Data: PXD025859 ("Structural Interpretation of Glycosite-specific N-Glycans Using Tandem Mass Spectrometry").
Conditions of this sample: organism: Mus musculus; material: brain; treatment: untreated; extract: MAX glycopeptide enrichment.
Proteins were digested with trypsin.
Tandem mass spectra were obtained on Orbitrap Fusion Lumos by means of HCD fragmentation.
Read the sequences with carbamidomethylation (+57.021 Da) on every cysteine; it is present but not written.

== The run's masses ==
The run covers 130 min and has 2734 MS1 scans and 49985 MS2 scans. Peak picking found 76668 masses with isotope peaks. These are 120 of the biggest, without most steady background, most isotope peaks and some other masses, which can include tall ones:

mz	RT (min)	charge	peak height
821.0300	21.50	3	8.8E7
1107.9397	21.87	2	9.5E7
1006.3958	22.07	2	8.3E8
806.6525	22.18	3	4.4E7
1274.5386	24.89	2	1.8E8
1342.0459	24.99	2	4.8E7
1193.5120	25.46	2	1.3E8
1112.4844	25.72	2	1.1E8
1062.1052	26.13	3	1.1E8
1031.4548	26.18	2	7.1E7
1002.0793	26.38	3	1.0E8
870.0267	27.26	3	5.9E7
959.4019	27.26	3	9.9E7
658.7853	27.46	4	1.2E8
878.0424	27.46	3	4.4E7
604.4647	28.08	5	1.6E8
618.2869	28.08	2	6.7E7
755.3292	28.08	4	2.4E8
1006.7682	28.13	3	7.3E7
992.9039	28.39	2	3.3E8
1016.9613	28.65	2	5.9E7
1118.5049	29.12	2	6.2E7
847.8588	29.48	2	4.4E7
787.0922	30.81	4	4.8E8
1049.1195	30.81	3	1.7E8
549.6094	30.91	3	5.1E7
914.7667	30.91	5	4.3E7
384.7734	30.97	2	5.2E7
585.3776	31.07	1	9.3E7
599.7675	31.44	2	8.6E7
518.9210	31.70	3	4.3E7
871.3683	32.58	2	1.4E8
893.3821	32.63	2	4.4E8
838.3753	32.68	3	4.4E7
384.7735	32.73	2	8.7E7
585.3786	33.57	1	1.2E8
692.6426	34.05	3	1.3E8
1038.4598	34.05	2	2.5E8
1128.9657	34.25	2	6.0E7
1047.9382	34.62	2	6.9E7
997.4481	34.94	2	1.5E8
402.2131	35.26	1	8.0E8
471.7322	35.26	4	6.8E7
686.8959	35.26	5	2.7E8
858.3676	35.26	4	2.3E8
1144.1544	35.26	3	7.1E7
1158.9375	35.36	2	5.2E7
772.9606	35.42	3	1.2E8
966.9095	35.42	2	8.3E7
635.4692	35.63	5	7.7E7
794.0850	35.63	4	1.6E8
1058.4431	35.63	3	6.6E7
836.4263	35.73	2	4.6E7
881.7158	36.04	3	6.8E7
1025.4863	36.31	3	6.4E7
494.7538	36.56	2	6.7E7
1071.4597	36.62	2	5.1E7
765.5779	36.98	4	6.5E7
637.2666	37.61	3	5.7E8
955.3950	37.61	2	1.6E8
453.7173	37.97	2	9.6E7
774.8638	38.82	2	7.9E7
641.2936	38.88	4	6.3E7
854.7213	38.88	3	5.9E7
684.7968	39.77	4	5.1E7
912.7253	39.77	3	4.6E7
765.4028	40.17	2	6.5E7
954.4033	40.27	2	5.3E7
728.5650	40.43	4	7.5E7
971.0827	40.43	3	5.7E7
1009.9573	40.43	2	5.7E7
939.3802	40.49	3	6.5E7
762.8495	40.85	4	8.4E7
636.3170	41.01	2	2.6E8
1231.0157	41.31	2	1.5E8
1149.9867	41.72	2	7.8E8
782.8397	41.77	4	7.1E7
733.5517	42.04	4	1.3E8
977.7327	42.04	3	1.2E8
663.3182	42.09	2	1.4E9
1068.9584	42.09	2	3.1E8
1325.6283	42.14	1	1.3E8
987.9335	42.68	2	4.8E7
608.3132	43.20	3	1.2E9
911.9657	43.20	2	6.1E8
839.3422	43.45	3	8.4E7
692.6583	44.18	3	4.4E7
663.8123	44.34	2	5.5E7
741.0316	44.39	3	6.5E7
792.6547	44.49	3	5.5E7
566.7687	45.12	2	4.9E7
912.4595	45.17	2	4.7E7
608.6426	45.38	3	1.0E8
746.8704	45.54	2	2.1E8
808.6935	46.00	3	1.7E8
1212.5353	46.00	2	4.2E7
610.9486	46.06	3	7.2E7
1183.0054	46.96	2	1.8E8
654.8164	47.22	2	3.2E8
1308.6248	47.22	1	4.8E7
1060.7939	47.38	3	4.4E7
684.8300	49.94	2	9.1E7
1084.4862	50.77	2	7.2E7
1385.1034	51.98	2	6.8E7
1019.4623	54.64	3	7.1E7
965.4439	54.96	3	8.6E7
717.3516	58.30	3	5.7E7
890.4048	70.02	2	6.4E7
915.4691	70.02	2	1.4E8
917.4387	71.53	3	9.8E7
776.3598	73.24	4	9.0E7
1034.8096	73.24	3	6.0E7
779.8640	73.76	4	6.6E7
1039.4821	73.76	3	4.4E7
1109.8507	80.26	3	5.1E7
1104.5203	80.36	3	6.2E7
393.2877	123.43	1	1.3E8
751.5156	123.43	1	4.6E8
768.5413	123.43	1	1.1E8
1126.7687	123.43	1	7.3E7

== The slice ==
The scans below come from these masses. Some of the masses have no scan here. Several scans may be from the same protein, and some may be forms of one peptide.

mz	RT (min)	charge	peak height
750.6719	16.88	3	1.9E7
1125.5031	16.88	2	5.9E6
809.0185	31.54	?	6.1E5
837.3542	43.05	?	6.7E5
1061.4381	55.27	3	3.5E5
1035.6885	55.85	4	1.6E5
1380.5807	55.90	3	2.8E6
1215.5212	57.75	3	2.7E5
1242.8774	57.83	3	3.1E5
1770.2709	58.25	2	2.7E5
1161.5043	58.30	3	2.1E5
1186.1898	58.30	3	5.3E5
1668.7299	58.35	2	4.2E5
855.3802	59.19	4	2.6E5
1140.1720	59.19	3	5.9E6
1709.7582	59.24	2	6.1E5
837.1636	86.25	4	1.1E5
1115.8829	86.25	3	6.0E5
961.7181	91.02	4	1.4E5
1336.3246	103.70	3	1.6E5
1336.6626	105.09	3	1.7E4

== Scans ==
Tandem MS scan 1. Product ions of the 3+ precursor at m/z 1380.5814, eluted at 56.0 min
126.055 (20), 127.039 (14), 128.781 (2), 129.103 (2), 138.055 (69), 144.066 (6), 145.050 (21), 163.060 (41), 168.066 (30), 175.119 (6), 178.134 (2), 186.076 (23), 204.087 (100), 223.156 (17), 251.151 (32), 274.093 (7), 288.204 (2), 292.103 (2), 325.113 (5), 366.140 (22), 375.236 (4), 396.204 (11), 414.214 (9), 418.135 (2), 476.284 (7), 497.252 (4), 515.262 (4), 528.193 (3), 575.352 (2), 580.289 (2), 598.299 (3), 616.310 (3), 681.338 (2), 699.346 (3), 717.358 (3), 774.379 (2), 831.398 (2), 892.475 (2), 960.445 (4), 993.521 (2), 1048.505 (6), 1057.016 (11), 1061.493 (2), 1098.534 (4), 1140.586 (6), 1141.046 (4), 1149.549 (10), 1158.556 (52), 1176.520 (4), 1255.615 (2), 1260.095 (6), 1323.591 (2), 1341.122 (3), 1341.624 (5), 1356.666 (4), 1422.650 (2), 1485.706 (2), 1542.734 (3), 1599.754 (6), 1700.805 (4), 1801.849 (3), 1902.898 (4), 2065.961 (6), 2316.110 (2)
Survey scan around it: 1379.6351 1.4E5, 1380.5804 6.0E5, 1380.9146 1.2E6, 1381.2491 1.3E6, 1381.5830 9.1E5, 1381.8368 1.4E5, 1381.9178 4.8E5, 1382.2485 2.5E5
Shortlist:
  HLYTTTGGETDFTNVTSLR carrying about 2027 Da of N-glycan of unsettled composition (strong)
From: Sortilin (Sort1, Q6PHU5)
Explained peaks:
126.055 20 n/a
127.039 14 n/a
128.781 2 n/a
129.103 2 n/a
138.055 69 ox HexNAc fragment
144.066 6 ox HexNAc fragment
145.050 21 n/a
163.060 41 n/a
168.066 30 ox HexNAc-2H2O
175.119 6 y(1)
178.134 2 n/a
186.076 23 ox HexNAc-H2O
204.087 100 ox HexNAc
223.156 17 a(2)
251.151 32 b(2)
274.093 7 n/a
288.204 2 y(2)
292.103 2 n/a
325.113 5 n/a
366.140 22 ox HexHexNAc
375.236 4 y(3)
396.204 11 b(3)-H2O
414.214 9 b(3)
418.135 2 n/a
476.284 7 y(4)
497.252 4 b(4)-H2O
515.262 4 b(4)
528.193 3 ox Hex2HexNAc
575.352 2 y(5)
580.289 2 n/a
598.299 3 b(5)-H2O
616.310 3 b(5)
681.338 2 n/a
699.346 3 n/a
717.358 3 b(6)
774.379 2 b(7)
831.398 2 b(8)
892.475 2 n/a
960.445 4 b(9)
993.521 2 n/a
1048.505 6 n/a
1057.016 11 Y0^2+
1061.493 2 b(10)
1098.534 4 n/a
1140.586 6 n/a
1141.046 4 n/a
1149.549 10 n/a
1158.556 52 Y1^2+
1176.520 4 b(11)
1255.615 2 n/a
1260.095 6 Y2^2+
1323.591 2 b(12)
1341.122 3 Y3^2+
1341.624 5 Y3^2+ iso1
1356.666 4 n/a
1422.650 2 n/a
1485.706 2 n/a
1542.734 3 n/a
1599.754 6 n/a
1700.805 4 n/a
1801.849 3 n/a
1902.898 4 n/a
2065.961 6 n/a
2316.110 2 Y1

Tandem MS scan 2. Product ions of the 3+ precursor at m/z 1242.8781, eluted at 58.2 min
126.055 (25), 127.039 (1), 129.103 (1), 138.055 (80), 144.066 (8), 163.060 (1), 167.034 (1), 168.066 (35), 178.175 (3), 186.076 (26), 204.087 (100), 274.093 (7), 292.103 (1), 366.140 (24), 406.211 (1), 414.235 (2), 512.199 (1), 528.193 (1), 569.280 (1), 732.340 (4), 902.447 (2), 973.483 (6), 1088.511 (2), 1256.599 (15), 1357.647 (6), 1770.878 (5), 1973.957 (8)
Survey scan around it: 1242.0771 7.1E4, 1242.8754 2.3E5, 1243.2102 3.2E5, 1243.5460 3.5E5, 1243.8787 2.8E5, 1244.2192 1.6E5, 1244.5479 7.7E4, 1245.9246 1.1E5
Shortlist:
  ISNVTPADAGIYYCVK, glycosylated (about 1956 Da of glycan, composition uncertain) (strong)
From: Tyrosine-protein phosphatase non-receptor type substrate 1 (Sirpa, P97797)
Explained peaks:
126.055 25 n/a
127.039 1 n/a
129.103 1 y(1)-H2O
138.055 80 ox HexNAc fragment
144.066 8 ox HexNAc fragment
163.060 1 n/a
167.034 1 n/a
168.066 35 ox HexNAc-2H2O
178.175 3 n/a
186.076 26 ox HexNAc-H2O
204.087 100 ox HexNAc
274.093 7 n/a
292.103 1 n/a
366.140 24 ox HexHexNAc
406.211 1 y(3)
414.235 2 b(4)
512.199 1 ox HexHexNAcFuc
528.193 1 ox Hex2HexNAc
569.280 1 y(4)
732.340 4 y(5)
902.447 2 y(7)
973.483 6 y(8)
1088.511 2 y(9)
1256.599 15 y(11)
1357.647 6 y(12)
1770.878 5 Y0
1973.957 8 Y1

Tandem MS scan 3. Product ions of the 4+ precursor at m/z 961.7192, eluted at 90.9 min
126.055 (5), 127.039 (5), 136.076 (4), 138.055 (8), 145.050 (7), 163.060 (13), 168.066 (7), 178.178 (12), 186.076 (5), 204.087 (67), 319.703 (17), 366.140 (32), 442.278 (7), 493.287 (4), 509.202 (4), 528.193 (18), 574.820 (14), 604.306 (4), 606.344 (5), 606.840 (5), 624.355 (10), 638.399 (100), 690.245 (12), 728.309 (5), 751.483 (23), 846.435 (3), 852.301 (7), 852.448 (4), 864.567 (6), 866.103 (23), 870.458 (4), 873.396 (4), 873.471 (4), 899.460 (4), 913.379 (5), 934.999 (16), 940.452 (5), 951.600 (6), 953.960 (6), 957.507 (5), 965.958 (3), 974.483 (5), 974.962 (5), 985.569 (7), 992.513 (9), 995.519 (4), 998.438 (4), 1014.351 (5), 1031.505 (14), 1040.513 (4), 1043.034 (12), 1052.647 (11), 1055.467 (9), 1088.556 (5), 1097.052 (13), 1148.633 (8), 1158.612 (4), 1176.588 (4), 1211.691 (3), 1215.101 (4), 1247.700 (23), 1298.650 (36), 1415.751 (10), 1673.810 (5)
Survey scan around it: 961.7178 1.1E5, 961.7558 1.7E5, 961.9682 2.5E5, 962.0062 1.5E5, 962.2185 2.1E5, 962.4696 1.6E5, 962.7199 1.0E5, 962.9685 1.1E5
Shortlist: not identified

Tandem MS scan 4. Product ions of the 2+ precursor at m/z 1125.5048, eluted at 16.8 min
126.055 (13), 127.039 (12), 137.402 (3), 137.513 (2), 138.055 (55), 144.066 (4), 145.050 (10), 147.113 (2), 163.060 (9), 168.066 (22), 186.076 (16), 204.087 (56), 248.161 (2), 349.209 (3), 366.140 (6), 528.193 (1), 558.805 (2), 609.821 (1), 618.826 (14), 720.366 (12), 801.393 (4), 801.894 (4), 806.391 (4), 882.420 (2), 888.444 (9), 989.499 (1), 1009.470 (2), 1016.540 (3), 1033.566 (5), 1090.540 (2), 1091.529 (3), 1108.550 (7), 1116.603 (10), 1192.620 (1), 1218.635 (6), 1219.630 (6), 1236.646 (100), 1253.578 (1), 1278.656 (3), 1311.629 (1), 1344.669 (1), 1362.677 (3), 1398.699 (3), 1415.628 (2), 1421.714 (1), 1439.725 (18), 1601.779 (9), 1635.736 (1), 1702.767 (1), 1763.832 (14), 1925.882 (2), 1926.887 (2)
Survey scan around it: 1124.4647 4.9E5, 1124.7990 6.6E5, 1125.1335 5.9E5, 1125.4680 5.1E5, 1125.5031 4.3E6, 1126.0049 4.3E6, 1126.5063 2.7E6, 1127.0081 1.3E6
Shortlist:
  IRN(HexNAc2Hex5)VSDTTK (strong)
From: Tyrosine-protein phosphatase non-receptor type substrate 1 (Sirpa, P97797)
Explained peaks:
126.055 13 n/a
127.039 12 n/a
137.402 3 n/a
137.513 2 n/a
138.055 55 ox HexNAc fragment
144.066 4 ox HexNAc fragment
145.050 10 n/a
147.113 2 y(1)
163.060 9 n/a
168.066 22 ox HexNAc-2H2O
186.076 16 ox HexNAc-H2O
204.087 56 ox HexNAc
248.161 2 y(2)
349.209 3 y(3)
366.140 6 ox HexHexNAc
528.193 1 ox Hex2HexNAc
558.805 2 n/a
609.821 1 n/a
618.826 14 Y1^2+
720.366 12 Y2^2+
801.393 4 Y3^2+
801.894 4 Y3^2+ iso1
806.391 4 n/a
882.420 2 Y4^2+
888.444 9 n/a
989.499 1 n/a
1009.470 2 n/a
1016.540 3 n/a
1033.566 5 Y0
1090.540 2 n/a
1091.529 3 n/a
1108.550 7 n/a
1116.603 10 n/a
1192.620 1 n/a
1218.635 6 n/a
1219.630 6 n/a
1236.646 100 Y1
1253.578 1 n/a
1278.656 3 n/a
1311.629 1 n/a
1344.669 1 n/a
1362.677 3 n/a
1398.699 3 n/a
1415.628 2 n/a
1421.714 1 n/a
1439.725 18 Y2
1601.779 9 Y3
1635.736 1 n/a
1702.767 1 n/a
1763.832 14 Y4
1925.882 2 Y5
1926.887 2 Y5 iso1

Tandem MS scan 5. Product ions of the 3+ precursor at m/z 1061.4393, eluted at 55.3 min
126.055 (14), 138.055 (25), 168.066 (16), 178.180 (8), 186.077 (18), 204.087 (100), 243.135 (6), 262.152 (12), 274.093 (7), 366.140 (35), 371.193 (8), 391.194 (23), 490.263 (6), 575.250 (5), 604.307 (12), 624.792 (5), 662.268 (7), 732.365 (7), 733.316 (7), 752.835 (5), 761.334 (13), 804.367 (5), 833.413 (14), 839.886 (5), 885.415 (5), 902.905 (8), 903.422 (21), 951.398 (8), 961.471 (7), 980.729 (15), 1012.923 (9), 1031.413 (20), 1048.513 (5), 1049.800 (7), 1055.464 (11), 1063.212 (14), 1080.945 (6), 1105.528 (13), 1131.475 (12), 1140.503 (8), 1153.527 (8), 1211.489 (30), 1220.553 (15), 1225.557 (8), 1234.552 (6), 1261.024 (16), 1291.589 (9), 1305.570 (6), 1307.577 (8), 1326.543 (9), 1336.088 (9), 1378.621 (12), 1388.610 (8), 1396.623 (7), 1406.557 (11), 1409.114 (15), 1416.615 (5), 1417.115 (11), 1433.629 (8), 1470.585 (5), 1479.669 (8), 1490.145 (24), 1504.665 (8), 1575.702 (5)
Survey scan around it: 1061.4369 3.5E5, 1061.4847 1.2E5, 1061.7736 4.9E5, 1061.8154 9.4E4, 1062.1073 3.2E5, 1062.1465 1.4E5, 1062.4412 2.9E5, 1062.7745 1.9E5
Shortlist:
  LEQCMVCTVCGDCTGYGASCVSSGRPDR (strong)
From: E3 ubiquitin-protein ligase MYCBP2 (Mycbp2, Q7TPH6)
Explained peaks:
126.055 14 n/a
138.055 25 n/a
168.066 16 n/a
178.180 8 n/a
186.077 18 n/a
204.087 100 n/a
243.135 6 b(2)
262.152 12 n/a
274.093 7 n/a
366.140 35 n/a
371.193 8 b(3)
391.194 23 n/a
490.263 6 n/a
575.250 5 n/a
604.307 12 n/a
624.792 5 y(12)^2+
662.268 7 b(5)
732.365 7 n/a
733.316 7 n/a
752.835 5 n/a
761.334 13 b(6)
804.367 5 n/a
833.413 14 n/a
839.886 5 n/a
885.415 5 n/a
902.905 8 n/a
903.422 21 n/a
951.398 8 y(18)^2+
961.471 7 n/a
980.729 15 y(26)^3+
1012.923 9 n/a
1031.413 20 y(19)^2+
1048.513 5 n/a
1049.800 7 n/a
1055.464 11 n/a
1063.212 14 n/a
1080.945 6 y(20)^2+
1105.528 13 n/a
1131.475 12 y(21)^2+
1140.503 8 n/a
1153.527 8 n/a
1211.489 30 y(22)^2+
1220.553 15 n/a
1225.557 8 n/a
1234.552 6 n/a
1261.024 16 y(23)^2+
1291.589 9 n/a
1305.570 6 n/a
1307.577 8 n/a
1326.543 9 y(24)^2+
1336.088 9 n/a
1378.621 12 n/a
1388.610 8 n/a
1396.623 7 n/a
1406.557 11 y(25)^2+
1409.114 15 n/a
1416.615 5 n/a
1417.115 11 n/a
1433.629 8 n/a
1470.585 5 y(26)^2+
1479.669 8 n/a
1490.145 24 n/a
1504.665 8 n/a
1575.702 5 n/a

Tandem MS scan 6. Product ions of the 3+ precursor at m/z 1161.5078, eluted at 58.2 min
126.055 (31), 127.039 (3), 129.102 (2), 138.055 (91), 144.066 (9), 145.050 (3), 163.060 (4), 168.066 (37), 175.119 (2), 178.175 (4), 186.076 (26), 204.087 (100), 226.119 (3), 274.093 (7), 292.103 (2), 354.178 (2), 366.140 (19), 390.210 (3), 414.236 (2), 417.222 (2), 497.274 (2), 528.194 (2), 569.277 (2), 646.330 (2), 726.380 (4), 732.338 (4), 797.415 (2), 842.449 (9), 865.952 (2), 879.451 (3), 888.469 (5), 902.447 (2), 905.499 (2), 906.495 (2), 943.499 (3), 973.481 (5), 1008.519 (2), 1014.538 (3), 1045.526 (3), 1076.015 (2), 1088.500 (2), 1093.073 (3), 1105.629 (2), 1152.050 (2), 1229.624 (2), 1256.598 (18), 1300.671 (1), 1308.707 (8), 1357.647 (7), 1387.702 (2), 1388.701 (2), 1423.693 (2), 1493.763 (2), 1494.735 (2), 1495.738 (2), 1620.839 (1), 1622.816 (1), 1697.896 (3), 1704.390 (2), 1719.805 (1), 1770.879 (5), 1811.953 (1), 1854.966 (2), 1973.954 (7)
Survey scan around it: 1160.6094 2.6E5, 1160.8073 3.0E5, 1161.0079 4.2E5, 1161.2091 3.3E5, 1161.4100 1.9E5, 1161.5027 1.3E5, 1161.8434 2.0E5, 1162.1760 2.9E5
Shortlist:
  ISNVTPADAGIYYCVK with an N-glycan of about 1712 Da, composition not settled (strong)
From: Tyrosine-protein phosphatase non-receptor type substrate 1 (Sirpa, P97797)
Explained peaks:
126.055 31 n/a
127.039 3 n/a
129.102 2 y(1)-H2O
138.055 91 ox HexNAc fragment
144.066 9 ox HexNAc fragment
145.050 3 n/a
163.060 4 n/a
168.066 37 ox HexNAc-2H2O
175.119 2 n/a
178.175 4 n/a
186.076 26 ox HexNAc-H2O
204.087 100 ox HexNAc
226.119 3 n/a
274.093 7 n/a
292.103 2 n/a
354.178 2 n/a
366.140 19 ox HexHexNAc
390.210 3 n/a
414.236 2 b(4)
417.222 2 n/a
497.274 2 b(5)-H2O
528.194 2 ox Hex2HexNAc
569.277 2 y(4)
646.330 2 n/a
726.380 4 n/a
732.338 4 y(5)
797.415 2 n/a
842.449 9 n/a
865.952 2 n/a
879.451 3 n/a
888.469 5 n/a
902.447 2 y(7)
905.499 2 n/a
906.495 2 n/a
943.499 3 n/a
973.481 5 y(8)
1008.519 2 n/a
1014.538 3 n/a
1045.526 3 n/a
1076.015 2 n/a
1088.500 2 y(9)
1093.073 3 n/a
1105.629 2 n/a
1152.050 2 n/a
1229.624 2 n/a
1256.598 18 y(11)
1300.671 1 n/a
1308.707 8 n/a
1357.647 7 y(12)
1387.702 2 n/a
1388.701 2 n/a
1423.693 2 n/a
1493.763 2 n/a
1494.735 2 n/a
1495.738 2 n/a
1620.839 1 n/a
1622.816 1 n/a
1697.896 3 n/a
1704.390 2 n/a
1719.805 1 n/a
1770.879 5 Y0
1811.953 1 n/a
1854.966 2 n/a
1973.954 7 Y1

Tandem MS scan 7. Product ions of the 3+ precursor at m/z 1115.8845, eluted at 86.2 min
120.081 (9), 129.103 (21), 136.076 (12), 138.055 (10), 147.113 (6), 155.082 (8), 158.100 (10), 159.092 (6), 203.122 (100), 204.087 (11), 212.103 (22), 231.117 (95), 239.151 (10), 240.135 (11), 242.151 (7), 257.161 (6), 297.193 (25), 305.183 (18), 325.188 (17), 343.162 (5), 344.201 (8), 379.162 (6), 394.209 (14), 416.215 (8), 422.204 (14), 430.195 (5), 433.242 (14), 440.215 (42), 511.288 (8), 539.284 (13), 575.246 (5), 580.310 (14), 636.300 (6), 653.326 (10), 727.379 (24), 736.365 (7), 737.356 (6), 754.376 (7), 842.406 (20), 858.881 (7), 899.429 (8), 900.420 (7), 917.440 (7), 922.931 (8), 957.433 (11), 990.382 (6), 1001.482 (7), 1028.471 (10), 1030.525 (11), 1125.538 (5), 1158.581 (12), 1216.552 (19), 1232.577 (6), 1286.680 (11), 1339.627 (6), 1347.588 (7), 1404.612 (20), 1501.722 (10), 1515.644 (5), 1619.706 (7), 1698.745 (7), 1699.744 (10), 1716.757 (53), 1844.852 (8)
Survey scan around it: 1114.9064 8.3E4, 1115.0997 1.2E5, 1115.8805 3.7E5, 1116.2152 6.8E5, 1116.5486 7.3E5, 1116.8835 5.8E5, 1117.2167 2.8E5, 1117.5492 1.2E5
Shortlist:
  MVIPGGIDVNTYLQKPSQGMTSADDFFQGTK (very strong)
From: Dihydropyrimidinase-related protein 1 (Crmp1, P97427)
Explained peaks:
120.081 9 F immonium
129.103 21 y(1)-H2O
136.076 12 Y immonium
138.055 10 n/a
147.113 6 y(1)
155.082 8 int PG
158.100 10 n/a
159.092 6 n/a
203.122 100 a(2)
204.087 11 n/a
212.103 22 int PGG
231.117 95 b(2)
239.151 10 n/a
240.135 11 n/a
242.151 7 int LQ
257.161 6 int QK
297.193 25 n/a
305.183 18 y(3)
325.188 17 int IPGG
343.162 5 int GGID
344.201 8 b(3)
379.162 6 int NTY
394.209 14 n/a
416.215 8 y(4)-NH3
422.204 14 n/a
430.195 5 int DVNT
433.242 14 y(4)
440.215 42 int PGGID
511.288 8 n/a
539.284 13 int PGGIDV
575.246 5 n/a
580.310 14 y(5)
636.300 6 n/a
653.326 10 n/a
727.379 24 y(6)
736.365 7 n/a
737.356 6 n/a
754.376 7 n/a
842.406 20 y(7)
858.881 7 y(16)^2+
899.429 8 n/a
900.420 7 n/a
917.440 7 n/a
922.931 8 y(17)^2+
957.433 11 y(8)
990.382 6 n/a
1001.482 7 y(28)^3+
1028.471 10 y(9)
1030.525 11 n/a
1125.538 5 n/a
1158.581 12 n/a
1216.552 19 y(11)
1232.577 6 y(22)^2+
1286.680 11 n/a
1339.627 6 y(24)^2+
1347.588 7 y(12)
1404.612 20 y(13)
1501.722 10 y(28)^2+
1515.644 5 y(14)-NH3
1619.706 7 y(15)
1698.745 7 y(16)-H2O
1699.744 10 y(16)-NH3
1716.757 53 y(16)
1844.852 8 y(17)

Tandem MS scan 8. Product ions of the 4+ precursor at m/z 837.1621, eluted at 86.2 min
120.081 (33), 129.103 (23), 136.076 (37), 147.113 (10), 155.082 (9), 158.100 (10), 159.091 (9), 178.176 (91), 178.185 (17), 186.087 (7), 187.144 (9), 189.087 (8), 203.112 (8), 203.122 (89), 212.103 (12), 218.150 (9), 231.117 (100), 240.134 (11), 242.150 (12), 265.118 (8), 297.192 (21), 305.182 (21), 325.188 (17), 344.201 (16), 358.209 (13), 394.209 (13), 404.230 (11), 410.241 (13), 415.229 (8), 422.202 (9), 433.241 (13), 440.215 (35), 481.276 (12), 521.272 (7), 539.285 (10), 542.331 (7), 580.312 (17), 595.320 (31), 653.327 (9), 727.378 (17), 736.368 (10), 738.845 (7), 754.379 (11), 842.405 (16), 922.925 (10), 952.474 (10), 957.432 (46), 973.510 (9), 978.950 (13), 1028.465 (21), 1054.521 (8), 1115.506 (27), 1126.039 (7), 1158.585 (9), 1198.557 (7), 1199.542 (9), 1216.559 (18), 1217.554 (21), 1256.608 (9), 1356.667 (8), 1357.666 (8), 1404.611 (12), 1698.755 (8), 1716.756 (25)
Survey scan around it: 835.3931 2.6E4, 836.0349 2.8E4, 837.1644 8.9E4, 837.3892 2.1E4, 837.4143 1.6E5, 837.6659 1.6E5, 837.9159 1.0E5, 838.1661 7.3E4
The same neutral mass as scan 7, at another charge and at about the same time. Shared peaks include scan 7's y(6), y(7), y(8), y(9), y(11), y(13), y(16) and y(17)^2+.
Shortlist:
  MVIPGGIDVNTYLQKPSQGMTSADDFFQGTK (very strong)
From: Dihydropyrimidinase-related protein 1 (Crmp1, P97427)
Explained peaks:
120.081 33 F immonium
129.103 23 y(1)-H2O
136.076 37 Y immonium
147.113 10 y(1)
155.082 9 int PG
158.100 10 n/a
159.091 9 n/a
178.176 91 n/a
178.185 17 n/a
186.087 7 int QG
187.144 9 n/a
189.087 8 int TS
203.112 8 n/a
203.122 89 a(2)
212.103 12 int PGG
218.150 9 n/a
231.117 100 b(2)
240.134 11 n/a
242.150 12 int LQ
265.118 8 int TY
297.192 21 n/a
305.182 21 y(3)
325.188 17 int IPGG
344.201 16 b(3)
358.209 13 n/a
394.209 13 n/a
404.230 11 n/a
410.241 13 n/a
415.229 8 y(4)-H2O
422.202 9 n/a
433.241 13 y(4)
440.215 35 int PGGID
481.276 12 n/a
521.272 7 n/a
539.285 10 int PGGIDV
542.331 7 n/a
580.312 17 y(5)
595.320 31 n/a
653.327 9 n/a
727.378 17 y(6)
736.368 10 n/a
738.845 7 n/a
754.379 11 n/a
842.405 16 y(7)
922.925 10 y(17)^2+
952.474 10 n/a
957.432 46 y(8)
973.510 9 n/a
978.950 13 n/a
1028.465 21 y(9)
1054.521 8 n/a
1115.506 27 y(10)
1126.039 7 n/a
1158.585 9 n/a
1198.557 7 n/a
1199.542 9 n/a
1216.559 18 y(11)
1217.554 21 y(11) iso1
1256.608 9 n/a
1356.667 8 n/a
1357.666 8 n/a
1404.611 12 y(13)
1698.755 8 y(16)-H2O
1716.756 25 y(16)

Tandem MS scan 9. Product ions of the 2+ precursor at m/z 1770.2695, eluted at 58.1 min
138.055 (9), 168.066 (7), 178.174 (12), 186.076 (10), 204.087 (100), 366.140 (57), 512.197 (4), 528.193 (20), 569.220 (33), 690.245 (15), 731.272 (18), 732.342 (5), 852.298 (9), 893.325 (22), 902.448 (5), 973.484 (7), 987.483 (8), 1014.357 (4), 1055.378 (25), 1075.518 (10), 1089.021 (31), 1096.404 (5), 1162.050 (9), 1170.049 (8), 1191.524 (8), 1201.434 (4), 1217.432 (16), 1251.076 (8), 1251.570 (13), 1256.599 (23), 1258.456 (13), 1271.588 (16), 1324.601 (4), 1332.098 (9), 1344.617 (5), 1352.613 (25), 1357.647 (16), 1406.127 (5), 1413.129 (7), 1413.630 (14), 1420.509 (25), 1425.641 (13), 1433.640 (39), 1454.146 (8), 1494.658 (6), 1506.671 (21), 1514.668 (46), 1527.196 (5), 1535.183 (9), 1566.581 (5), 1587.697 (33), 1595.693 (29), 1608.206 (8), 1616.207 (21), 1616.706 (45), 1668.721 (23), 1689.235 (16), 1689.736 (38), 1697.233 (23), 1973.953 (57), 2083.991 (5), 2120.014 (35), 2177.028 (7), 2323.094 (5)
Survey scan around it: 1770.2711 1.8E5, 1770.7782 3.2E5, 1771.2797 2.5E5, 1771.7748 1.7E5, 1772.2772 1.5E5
Shortlist:
  ISN(HexNAc4Hex5Fuc1)VTPADAGIYYCVK (strong)
From: Tyrosine-protein phosphatase non-receptor type substrate 1 (Sirpa, P97797)
Explained peaks:
138.055 9 ox HexNAc fragment
168.066 7 ox HexNAc-2H2O
178.174 12 n/a
186.076 10 ox HexNAc-H2O
204.087 100 ox HexNAc
366.140 57 ox HexHexNAc
512.197 4 ox HexHexNAcFuc
528.193 20 ox Hex2HexNAc
569.220 33 n/a
690.245 15 n/a
731.272 18 n/a
732.342 5 y(5)
852.298 9 n/a
893.325 22 n/a
902.448 5 y(7)
973.484 7 y(8)
987.483 8 Y1^2+
1014.357 4 n/a
1055.378 25 n/a
1075.518 10 n/a
1089.021 31 Y2^2+
1096.404 5 n/a
1162.050 9 Y2+Fuc^2+
1170.049 8 Y3^2+
1191.524 8 n/a
1201.434 4 n/a
1217.432 16 n/a
1251.076 8 Y4^2+
1251.570 13 Y4^2+ iso1
1256.599 23 y(11)
1258.456 13 n/a
1271.588 16 n/a
1324.601 4 n/a
1332.098 9 Y5^2+
1344.617 5 n/a
1352.613 25 n/a
1357.647 16 y(12)
1406.127 5 n/a
1413.129 7 n/a
1413.630 14 n/a
1420.509 25 n/a
1425.641 13 n/a
1433.640 39 n/a
1454.146 8 n/a
1494.658 6 n/a
1506.671 21 n/a
1514.668 46 n/a
1527.196 5 n/a
1535.183 9 n/a
1566.581 5 n/a
1587.697 33 n/a
1595.693 29 n/a
1608.206 8 n/a
1616.207 21 n/a
1616.706 45 n/a
1668.721 23 n/a
1689.235 16 n/a
1689.736 38 n/a
1697.233 23 n/a
1973.953 57 Y1
2083.991 5 n/a
2120.014 35 Y1+Fuc
2177.028 7 Y2
2323.094 5 Y2+Fuc

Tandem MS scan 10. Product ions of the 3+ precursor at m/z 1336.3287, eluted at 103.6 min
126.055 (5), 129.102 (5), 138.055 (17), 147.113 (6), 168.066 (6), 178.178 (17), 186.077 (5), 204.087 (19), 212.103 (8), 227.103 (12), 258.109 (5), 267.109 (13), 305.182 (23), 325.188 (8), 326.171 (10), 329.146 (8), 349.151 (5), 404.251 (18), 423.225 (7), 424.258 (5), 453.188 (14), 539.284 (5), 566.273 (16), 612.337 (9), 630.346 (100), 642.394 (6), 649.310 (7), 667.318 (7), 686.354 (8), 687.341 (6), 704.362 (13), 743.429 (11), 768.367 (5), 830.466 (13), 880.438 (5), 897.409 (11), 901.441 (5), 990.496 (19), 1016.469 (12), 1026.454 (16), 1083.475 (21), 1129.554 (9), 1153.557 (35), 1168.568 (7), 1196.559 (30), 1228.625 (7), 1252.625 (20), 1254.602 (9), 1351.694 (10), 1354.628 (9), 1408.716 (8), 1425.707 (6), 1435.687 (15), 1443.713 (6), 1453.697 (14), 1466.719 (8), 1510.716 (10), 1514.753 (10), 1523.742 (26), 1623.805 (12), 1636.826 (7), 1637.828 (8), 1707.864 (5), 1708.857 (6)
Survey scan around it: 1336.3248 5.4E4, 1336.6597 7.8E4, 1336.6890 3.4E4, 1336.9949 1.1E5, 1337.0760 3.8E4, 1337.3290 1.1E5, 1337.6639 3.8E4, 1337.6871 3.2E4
Shortlist:
  HEWITTEEGIGTVGISNFAQEALGDVVYCSLPEVGTK (very strong)
From: Glycine cleavage system H protein, mitochondrial (Gcsh, Q91WK5)
Explained peaks:
126.055 5 n/a
129.102 5 y(1)-H2O
138.055 17 n/a
147.113 6 y(1)
168.066 6 n/a
178.178 17 n/a
186.077 5 n/a
204.087 19 n/a
212.103 8 n/a
227.103 12 int PE
258.109 5 int QE
267.109 13 b(2)
305.182 23 y(3)
325.188 8 n/a
326.171 10 int PEV
329.146 8 int AQE
349.151 5 int SNF
404.251 18 y(4)
423.225 7 n/a
424.258 5 n/a
453.188 14 b(3)
539.284 5 n/a
566.273 16 b(4)
612.337 9 y(6)-H2O
630.346 100 y(6)
642.394 6 n/a
649.310 7 b(5)-H2O
667.318 7 b(5)
686.354 8 n/a
687.341 6 n/a
704.362 13 n/a
743.429 11 y(7)
768.367 5 b(6)
830.466 13 y(8)
880.438 5 n/a
897.409 11 b(7)
901.441 5 n/a
990.496 19 y(9)
1016.469 12 n/a
1026.454 16 b(8)
1083.475 21 b(9)
1129.554 9 n/a
1153.557 35 y(10)
1168.568 7 a(10)
1196.559 30 b(10)
1228.625 7 n/a
1252.625 20 y(11)
1254.602 9 n/a
1351.694 10 y(12)
1354.628 9 b(12)
1408.716 8 n/a
1425.707 6 a(13)
1435.687 15 b(13)-H2O
1443.713 6 n/a
1453.697 14 b(13)
1466.719 8 y(13)
1510.716 10 b(14)
1514.753 10 n/a
1523.742 26 y(14)
1623.805 12 b(15)
1636.826 7 y(15)
1637.828 8 y(15) iso1
1707.864 5 y(16)
1708.857 6 y(16) iso1

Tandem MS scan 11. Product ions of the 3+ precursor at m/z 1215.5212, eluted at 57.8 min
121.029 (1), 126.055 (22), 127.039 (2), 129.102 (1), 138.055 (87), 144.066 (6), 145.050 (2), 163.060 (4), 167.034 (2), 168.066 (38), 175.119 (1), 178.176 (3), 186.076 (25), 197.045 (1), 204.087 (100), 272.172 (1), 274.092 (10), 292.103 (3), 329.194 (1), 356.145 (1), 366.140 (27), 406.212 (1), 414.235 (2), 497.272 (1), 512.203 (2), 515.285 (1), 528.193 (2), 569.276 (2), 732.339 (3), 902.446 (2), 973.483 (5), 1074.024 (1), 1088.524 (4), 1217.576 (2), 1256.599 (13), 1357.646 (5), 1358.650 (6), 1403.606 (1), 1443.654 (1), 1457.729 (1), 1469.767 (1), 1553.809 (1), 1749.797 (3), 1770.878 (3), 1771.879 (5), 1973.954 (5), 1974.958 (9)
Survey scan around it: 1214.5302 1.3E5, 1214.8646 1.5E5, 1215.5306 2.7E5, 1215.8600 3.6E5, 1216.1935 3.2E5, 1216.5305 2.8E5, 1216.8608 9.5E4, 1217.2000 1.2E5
Shortlist:
  ISNVTPADAGIYYCVK with an N-glycan of about 1874 Da, composition not settled (strong)
From: Tyrosine-protein phosphatase non-receptor type substrate 1 (Sirpa, P97797)
Explained peaks:
121.029 1 n/a
126.055 22 n/a
127.039 2 n/a
129.102 1 y(1)-H2O
138.055 87 ox HexNAc fragment
144.066 6 ox HexNAc fragment
145.050 2 n/a
163.060 4 n/a
167.034 2 n/a
168.066 38 ox HexNAc-2H2O
175.119 1 n/a
178.176 3 n/a
186.076 25 ox HexNAc-H2O
197.045 1 n/a
204.087 100 ox HexNAc
272.172 1 n/a
274.092 10 n/a
292.103 3 n/a
329.194 1 n/a
356.145 1 n/a
366.140 27 ox HexHexNAc
406.212 1 y(3)
414.235 2 b(4)
497.272 1 b(5)-H2O
512.203 2 ox HexHexNAcFuc
515.285 1 b(5)
528.193 2 ox Hex2HexNAc
569.276 2 y(4)
732.339 3 y(5)
902.446 2 y(7)
973.483 5 y(8)
1074.024 1 n/a
1088.524 4 n/a
1217.576 2 n/a
1256.599 13 y(11)
1357.646 5 y(12)
1358.650 6 y(12) iso1
1403.606 1 n/a
1443.654 1 n/a
1457.729 1 n/a
1469.767 1 n/a
1553.809 1 n/a
1749.797 3 n/a
1770.878 3 Y0
1771.879 5 Y0 iso1
1973.954 5 Y1
1974.958 9 Y1 iso1

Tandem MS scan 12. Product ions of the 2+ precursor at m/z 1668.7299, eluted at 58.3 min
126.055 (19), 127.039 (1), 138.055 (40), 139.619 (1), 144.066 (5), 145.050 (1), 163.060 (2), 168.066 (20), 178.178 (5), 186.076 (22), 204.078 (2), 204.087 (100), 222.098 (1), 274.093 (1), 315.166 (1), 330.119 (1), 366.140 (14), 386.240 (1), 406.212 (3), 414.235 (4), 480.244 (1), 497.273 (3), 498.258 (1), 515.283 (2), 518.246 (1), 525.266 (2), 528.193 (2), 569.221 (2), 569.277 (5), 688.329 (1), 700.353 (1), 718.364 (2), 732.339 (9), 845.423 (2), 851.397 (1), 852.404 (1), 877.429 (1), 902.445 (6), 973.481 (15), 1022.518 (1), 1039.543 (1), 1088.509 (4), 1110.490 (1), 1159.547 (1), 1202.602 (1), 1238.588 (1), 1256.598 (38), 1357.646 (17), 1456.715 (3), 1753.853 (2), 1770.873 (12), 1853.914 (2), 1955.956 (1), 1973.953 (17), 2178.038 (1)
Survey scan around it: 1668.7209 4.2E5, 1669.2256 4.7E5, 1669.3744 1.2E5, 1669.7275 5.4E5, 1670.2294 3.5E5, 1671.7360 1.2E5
Shortlist:
  ISNVTPADAGIYYCVK, glycosylated (about 1566 Da of glycan, composition uncertain) (strong)
From: Tyrosine-protein phosphatase non-receptor type substrate 1 (Sirpa, P97797)
Explained peaks:
126.055 19 n/a
127.039 1 n/a
138.055 40 ox HexNAc fragment
139.619 1 n/a
144.066 5 ox HexNAc fragment
145.050 1 n/a
163.060 2 n/a
168.066 20 ox HexNAc-2H2O
178.178 5 n/a
186.076 22 ox HexNAc-H2O
204.078 2 n/a
204.087 100 ox HexNAc
222.098 1 n/a
274.093 1 n/a
315.166 1 b(3)
330.119 1 n/a
366.140 14 ox HexHexNAc
386.240 1 a(4)
406.212 3 y(3)
414.235 4 b(4)
480.244 1 n/a
497.273 3 b(5)-H2O
498.258 1 b(5)-NH3
515.283 2 b(5)
518.246 1 n/a
525.266 2 int PADAGI
528.193 2 ox Hex2HexNAc
569.221 2 n/a
569.277 5 y(4)
688.329 1 n/a
700.353 1 n/a
718.364 2 n/a
732.339 9 y(5)
845.423 2 y(6)
851.397 1 n/a
852.404 1 b(9)-NH3
877.429 1 n/a
902.445 6 y(7)
973.481 15 y(8)
1022.518 1 b(11)-NH3
1039.543 1 b(11)
1088.509 4 y(9)
1110.490 1 n/a
1159.547 1 y(10)
1202.602 1 b(12)
1238.588 1 y(11)-H2O
1256.598 38 y(11)
1357.646 17 y(12)
1456.715 3 y(13)
1753.853 2 n/a
1770.873 12 Y0
1853.914 2 n/a
1955.956 1 n/a
1973.953 17 Y1
2178.038 1 n/a

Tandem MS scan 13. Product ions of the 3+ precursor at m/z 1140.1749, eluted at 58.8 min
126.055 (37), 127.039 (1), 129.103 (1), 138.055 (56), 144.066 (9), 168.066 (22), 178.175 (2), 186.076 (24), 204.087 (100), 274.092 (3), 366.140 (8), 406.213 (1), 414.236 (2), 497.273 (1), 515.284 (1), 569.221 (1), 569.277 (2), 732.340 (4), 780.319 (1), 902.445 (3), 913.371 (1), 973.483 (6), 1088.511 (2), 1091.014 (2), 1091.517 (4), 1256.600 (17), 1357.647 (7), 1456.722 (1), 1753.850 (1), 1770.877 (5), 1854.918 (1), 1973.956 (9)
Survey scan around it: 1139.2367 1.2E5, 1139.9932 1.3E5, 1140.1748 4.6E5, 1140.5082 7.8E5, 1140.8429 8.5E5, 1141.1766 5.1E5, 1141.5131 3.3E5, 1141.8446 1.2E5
Shortlist:
  ISNVTPADAGIYYCVK plus an N-glycan near 1648 Da; its composition is open (strong)
From: Tyrosine-protein phosphatase non-receptor type substrate 1 (Sirpa, P97797)
Explained peaks:
126.055 37 n/a
127.039 1 n/a
129.103 1 y(1)-H2O
138.055 56 ox HexNAc fragment
144.066 9 ox HexNAc fragment
168.066 22 ox HexNAc-2H2O
178.175 2 n/a
186.076 24 ox HexNAc-H2O
204.087 100 ox HexNAc
274.092 3 n/a
366.140 8 ox HexHexNAc
406.213 1 y(3)
414.236 2 b(4)
497.273 1 b(5)-H2O
515.284 1 b(5)
569.221 1 n/a
569.277 2 y(4)
732.340 4 y(5)
780.319 1 n/a
902.445 3 y(7)
913.371 1 n/a
973.483 6 y(8)
1088.511 2 y(9)
1091.014 2 n/a
1091.517 4 n/a
1256.600 17 y(11)
1357.647 7 y(12)
1456.722 1 y(13)
1753.850 1 n/a
1770.877 5 Y0
1854.918 1 n/a
1973.956 9 Y1

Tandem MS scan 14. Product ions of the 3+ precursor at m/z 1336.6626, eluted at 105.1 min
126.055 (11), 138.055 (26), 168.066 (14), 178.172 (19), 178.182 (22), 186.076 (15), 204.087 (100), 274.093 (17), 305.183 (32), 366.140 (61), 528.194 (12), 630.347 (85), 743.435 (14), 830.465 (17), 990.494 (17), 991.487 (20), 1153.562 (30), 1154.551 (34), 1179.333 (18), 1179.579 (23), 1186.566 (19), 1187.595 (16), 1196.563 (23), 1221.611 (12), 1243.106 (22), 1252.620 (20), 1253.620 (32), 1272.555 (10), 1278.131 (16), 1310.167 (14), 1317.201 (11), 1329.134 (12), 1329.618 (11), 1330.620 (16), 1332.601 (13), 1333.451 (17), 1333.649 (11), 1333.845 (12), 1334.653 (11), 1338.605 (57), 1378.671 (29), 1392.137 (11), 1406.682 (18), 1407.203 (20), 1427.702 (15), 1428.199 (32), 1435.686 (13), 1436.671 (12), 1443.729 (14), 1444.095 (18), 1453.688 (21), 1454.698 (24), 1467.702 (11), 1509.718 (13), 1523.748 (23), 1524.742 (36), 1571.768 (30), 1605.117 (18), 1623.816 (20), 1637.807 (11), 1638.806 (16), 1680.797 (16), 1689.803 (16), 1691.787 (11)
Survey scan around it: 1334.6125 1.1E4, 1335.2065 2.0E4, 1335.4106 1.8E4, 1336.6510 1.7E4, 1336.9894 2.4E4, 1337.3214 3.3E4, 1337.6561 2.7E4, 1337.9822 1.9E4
Shortlist:
  HEWITTEEGIGTVGISN(deam)FAQEALGDVVYCSLPEVGTK (very weak)
  HEWITTEEGIGTVGISNFAQ(deam)EALGDVVYCSLPEVGTK (very weak)
  HEWITTEEGIGTVGISNFAQEALGDVVYCSLPEVGTK as its M+1 isotope (very weak)
From: Glycine cleavage system H protein, mitochondrial (Gcsh, Q91WK5), if the peptide is right
Explained peaks under the best match:
126.055 11 n/a
138.055 26 n/a
168.066 14 n/a
178.172 19 n/a
178.182 22 n/a
186.076 15 n/a
204.087 100 n/a
274.093 17 n/a
305.183 32 y(3)
366.140 61 n/a
528.194 12 n/a
630.347 85 y(6)
743.435 14 y(7)
830.465 17 y(8)
990.494 17 y(9)
991.487 20 n/a
1153.562 30 y(10)
1154.551 34 n/a
1179.333 18 n/a
1179.579 23 n/a
1186.566 19 b(22)^2+
1187.595 16 n/a
1196.563 23 b(10)
1221.611 12 n/a
1243.106 22 b(23)^2+
1252.620 20 y(11)
1253.620 32 n/a
1272.555 10 n/a
1278.131 16 y(24)^2+
1310.167 14 n/a
1317.201 11 n/a
1329.134 12 b(25)^2+
1329.618 11 n/a
1330.620 16 n/a
1332.601 13 n/a
1333.451 17 n/a
1333.649 11 n/a
1333.845 12 n/a
1334.653 11 y(12)-NH3
1338.605 57 n/a
1378.671 29 b(26)^2+
1392.137 11 n/a
1406.682 18 y(27)^2+
1407.203 20 n/a
1427.702 15 n/a
1428.199 32 b(27)^2+
1435.686 13 b(13)-H2O
1436.671 12 n/a
1443.729 14 n/a
1444.095 18 n/a
1453.688 21 b(13)
1454.698 24 b(13) iso1
1467.702 11 n/a
1509.718 13 b(28)^2+
1523.748 23 y(14)
1524.742 36 y(14) iso1
1571.768 30 n/a
1605.117 18 n/a
1623.816 20 b(15)
1637.807 11 n/a
1638.806 16 n/a
1680.797 16 b(31)-H2O^2+
1689.803 16 b(31)^2+
1691.787 11 n/a

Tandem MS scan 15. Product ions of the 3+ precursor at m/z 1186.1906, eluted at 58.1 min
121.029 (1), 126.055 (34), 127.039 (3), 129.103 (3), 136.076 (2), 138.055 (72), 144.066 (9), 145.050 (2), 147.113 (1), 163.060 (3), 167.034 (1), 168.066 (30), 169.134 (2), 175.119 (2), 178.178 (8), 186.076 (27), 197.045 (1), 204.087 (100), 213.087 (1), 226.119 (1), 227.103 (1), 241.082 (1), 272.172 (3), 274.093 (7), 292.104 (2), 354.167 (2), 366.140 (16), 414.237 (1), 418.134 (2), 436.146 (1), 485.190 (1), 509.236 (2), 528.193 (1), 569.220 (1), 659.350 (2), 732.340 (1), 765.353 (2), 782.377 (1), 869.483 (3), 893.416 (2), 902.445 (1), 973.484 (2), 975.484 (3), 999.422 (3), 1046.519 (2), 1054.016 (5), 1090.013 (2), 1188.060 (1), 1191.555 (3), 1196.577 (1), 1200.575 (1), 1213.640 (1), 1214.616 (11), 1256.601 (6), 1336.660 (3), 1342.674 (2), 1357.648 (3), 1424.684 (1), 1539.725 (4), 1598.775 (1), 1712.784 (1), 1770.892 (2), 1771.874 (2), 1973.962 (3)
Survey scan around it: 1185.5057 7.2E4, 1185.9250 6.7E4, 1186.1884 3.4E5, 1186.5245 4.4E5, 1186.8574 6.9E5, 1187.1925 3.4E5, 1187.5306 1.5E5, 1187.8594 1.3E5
Shortlist:
  ISNVTPADAGIYYCVK with an N-glycan of about 1785 Da, composition not settled, taking the precursor as the M+1 isotope peak (strong)
From: Tyrosine-protein phosphatase non-receptor type substrate 1 (Sirpa, P97797)
Explained peaks:
121.029 1 n/a
126.055 34 n/a
127.039 3 n/a
129.103 3 y(1)-H2O
136.076 2 Y immonium
138.055 72 ox HexNAc fragment
144.066 9 ox HexNAc fragment
145.050 2 n/a
147.113 1 y(1)
163.060 3 n/a
167.034 1 n/a
168.066 30 ox HexNAc-2H2O
169.134 2 n/a
175.119 2 n/a
178.178 8 n/a
186.076 27 ox HexNAc-H2O
197.045 1 n/a
204.087 100 ox HexNAc
213.087 1 n/a
226.119 1 n/a
227.103 1 n/a
241.082 1 n/a
272.172 3 n/a
274.093 7 n/a
292.104 2 n/a
354.167 2 n/a
366.140 16 ox HexHexNAc
414.237 1 b(4)
418.134 2 n/a
436.146 1 n/a
485.190 1 n/a
509.236 2 n/a
528.193 1 ox Hex2HexNAc
569.220 1 n/a
659.350 2 n/a
732.340 1 y(5)
765.353 2 n/a
782.377 1 n/a
869.483 3 n/a
893.416 2 n/a
902.445 1 y(7)
973.484 2 y(8)
975.484 3 n/a
999.422 3 n/a
1046.519 2 n/a
1054.016 5 n/a
1090.013 2 n/a
1188.060 1 n/a
1191.555 3 n/a
1196.577 1 n/a
1200.575 1 n/a
1213.640 1 n/a
1214.616 11 n/a
1256.601 6 y(11)
1336.660 3 n/a
1342.674 2 n/a
1357.648 3 y(12)
1424.684 1 n/a
1539.725 4 n/a
1598.775 1 n/a
1712.784 1 n/a
1770.892 2 Y0
1771.874 2 n/a
1973.962 3 Y1

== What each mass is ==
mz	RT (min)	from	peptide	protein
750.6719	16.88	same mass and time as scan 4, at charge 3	IRN(HexNAc2Hex5)VSDTTK	Sirpa
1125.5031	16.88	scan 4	IRN(HexNAc2Hex5)VSDTTK	Sirpa
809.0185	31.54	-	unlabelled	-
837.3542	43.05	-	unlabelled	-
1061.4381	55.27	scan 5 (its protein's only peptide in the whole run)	LEQCMVCTVCGDCTGYGASCVSSGRPDR	Mycbp2 (rests on one peptide)
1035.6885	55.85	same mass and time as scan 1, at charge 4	HLYTTTGGETDFTNVTSLR plus an N-glycan near 2027 Da; its composition is open	Sort1
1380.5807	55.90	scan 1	HLYTTTGGETDFTNVTSLR plus an N-glycan near 2027 Da; its composition is open	Sort1
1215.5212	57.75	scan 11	ISNVTPADAGIYYCVK carrying about 1874 Da of N-glycan of unsettled composition	Sirpa
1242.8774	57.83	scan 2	ISNVTPADAGIYYCVK carrying about 1956 Da of N-glycan of unsettled composition	Sirpa
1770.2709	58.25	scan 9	ISN(HexNAc4Hex5Fuc1)VTPADAGIYYCVK	Sirpa
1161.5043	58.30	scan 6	ISNVTPADAGIYYCVK with an N-glycan of about 1712 Da, composition not settled	Sirpa
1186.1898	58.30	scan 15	ISNVTPADAGIYYCVK plus an N-glycan near 1785 Da; its composition is open, taking the precursor as the M+1 isotope peak	Sirpa
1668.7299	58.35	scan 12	ISNVTPADAGIYYCVK, glycosylated (about 1566 Da of glycan, composition uncertain)	Sirpa
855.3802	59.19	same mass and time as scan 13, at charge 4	ISNVTPADAGIYYCVK, glycosylated (about 1648 Da of glycan, composition uncertain)	Sirpa
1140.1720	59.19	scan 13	ISNVTPADAGIYYCVK with an N-glycan of about 1648 Da, composition not settled	Sirpa
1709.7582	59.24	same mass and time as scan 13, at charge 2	ISNVTPADAGIYYCVK with an N-glycan of about 1648 Da, composition not settled	Sirpa
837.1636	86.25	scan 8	MVIPGGIDVNTYLQKPSQGMTSADDFFQGTK	Crmp1
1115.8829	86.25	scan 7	MVIPGGIDVNTYLQKPSQGMTSADDFFQGTK	Crmp1
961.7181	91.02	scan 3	unlabelled	-
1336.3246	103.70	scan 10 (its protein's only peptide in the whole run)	HEWITTEEGIGTVGISNFAQEALGDVVYCSLPEVGTK	Gcsh (rests on one peptide)
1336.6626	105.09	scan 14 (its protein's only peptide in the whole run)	HEWITTEEGIGTVGISN(deam)FAQEALGDVVYCSLPEVGTK (only a guess)	Gcsh, if the peptide is right (rests on one peptide)

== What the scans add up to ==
- Scans 2, 4, 6, 9, 11, 12, 13 and 15: 2 peptides of Tyrosine-protein phosphatase non-receptor type substrate 1 (Sirpa, P97797). These scans cover residues 90-98 and 108-123 of its 513 residues.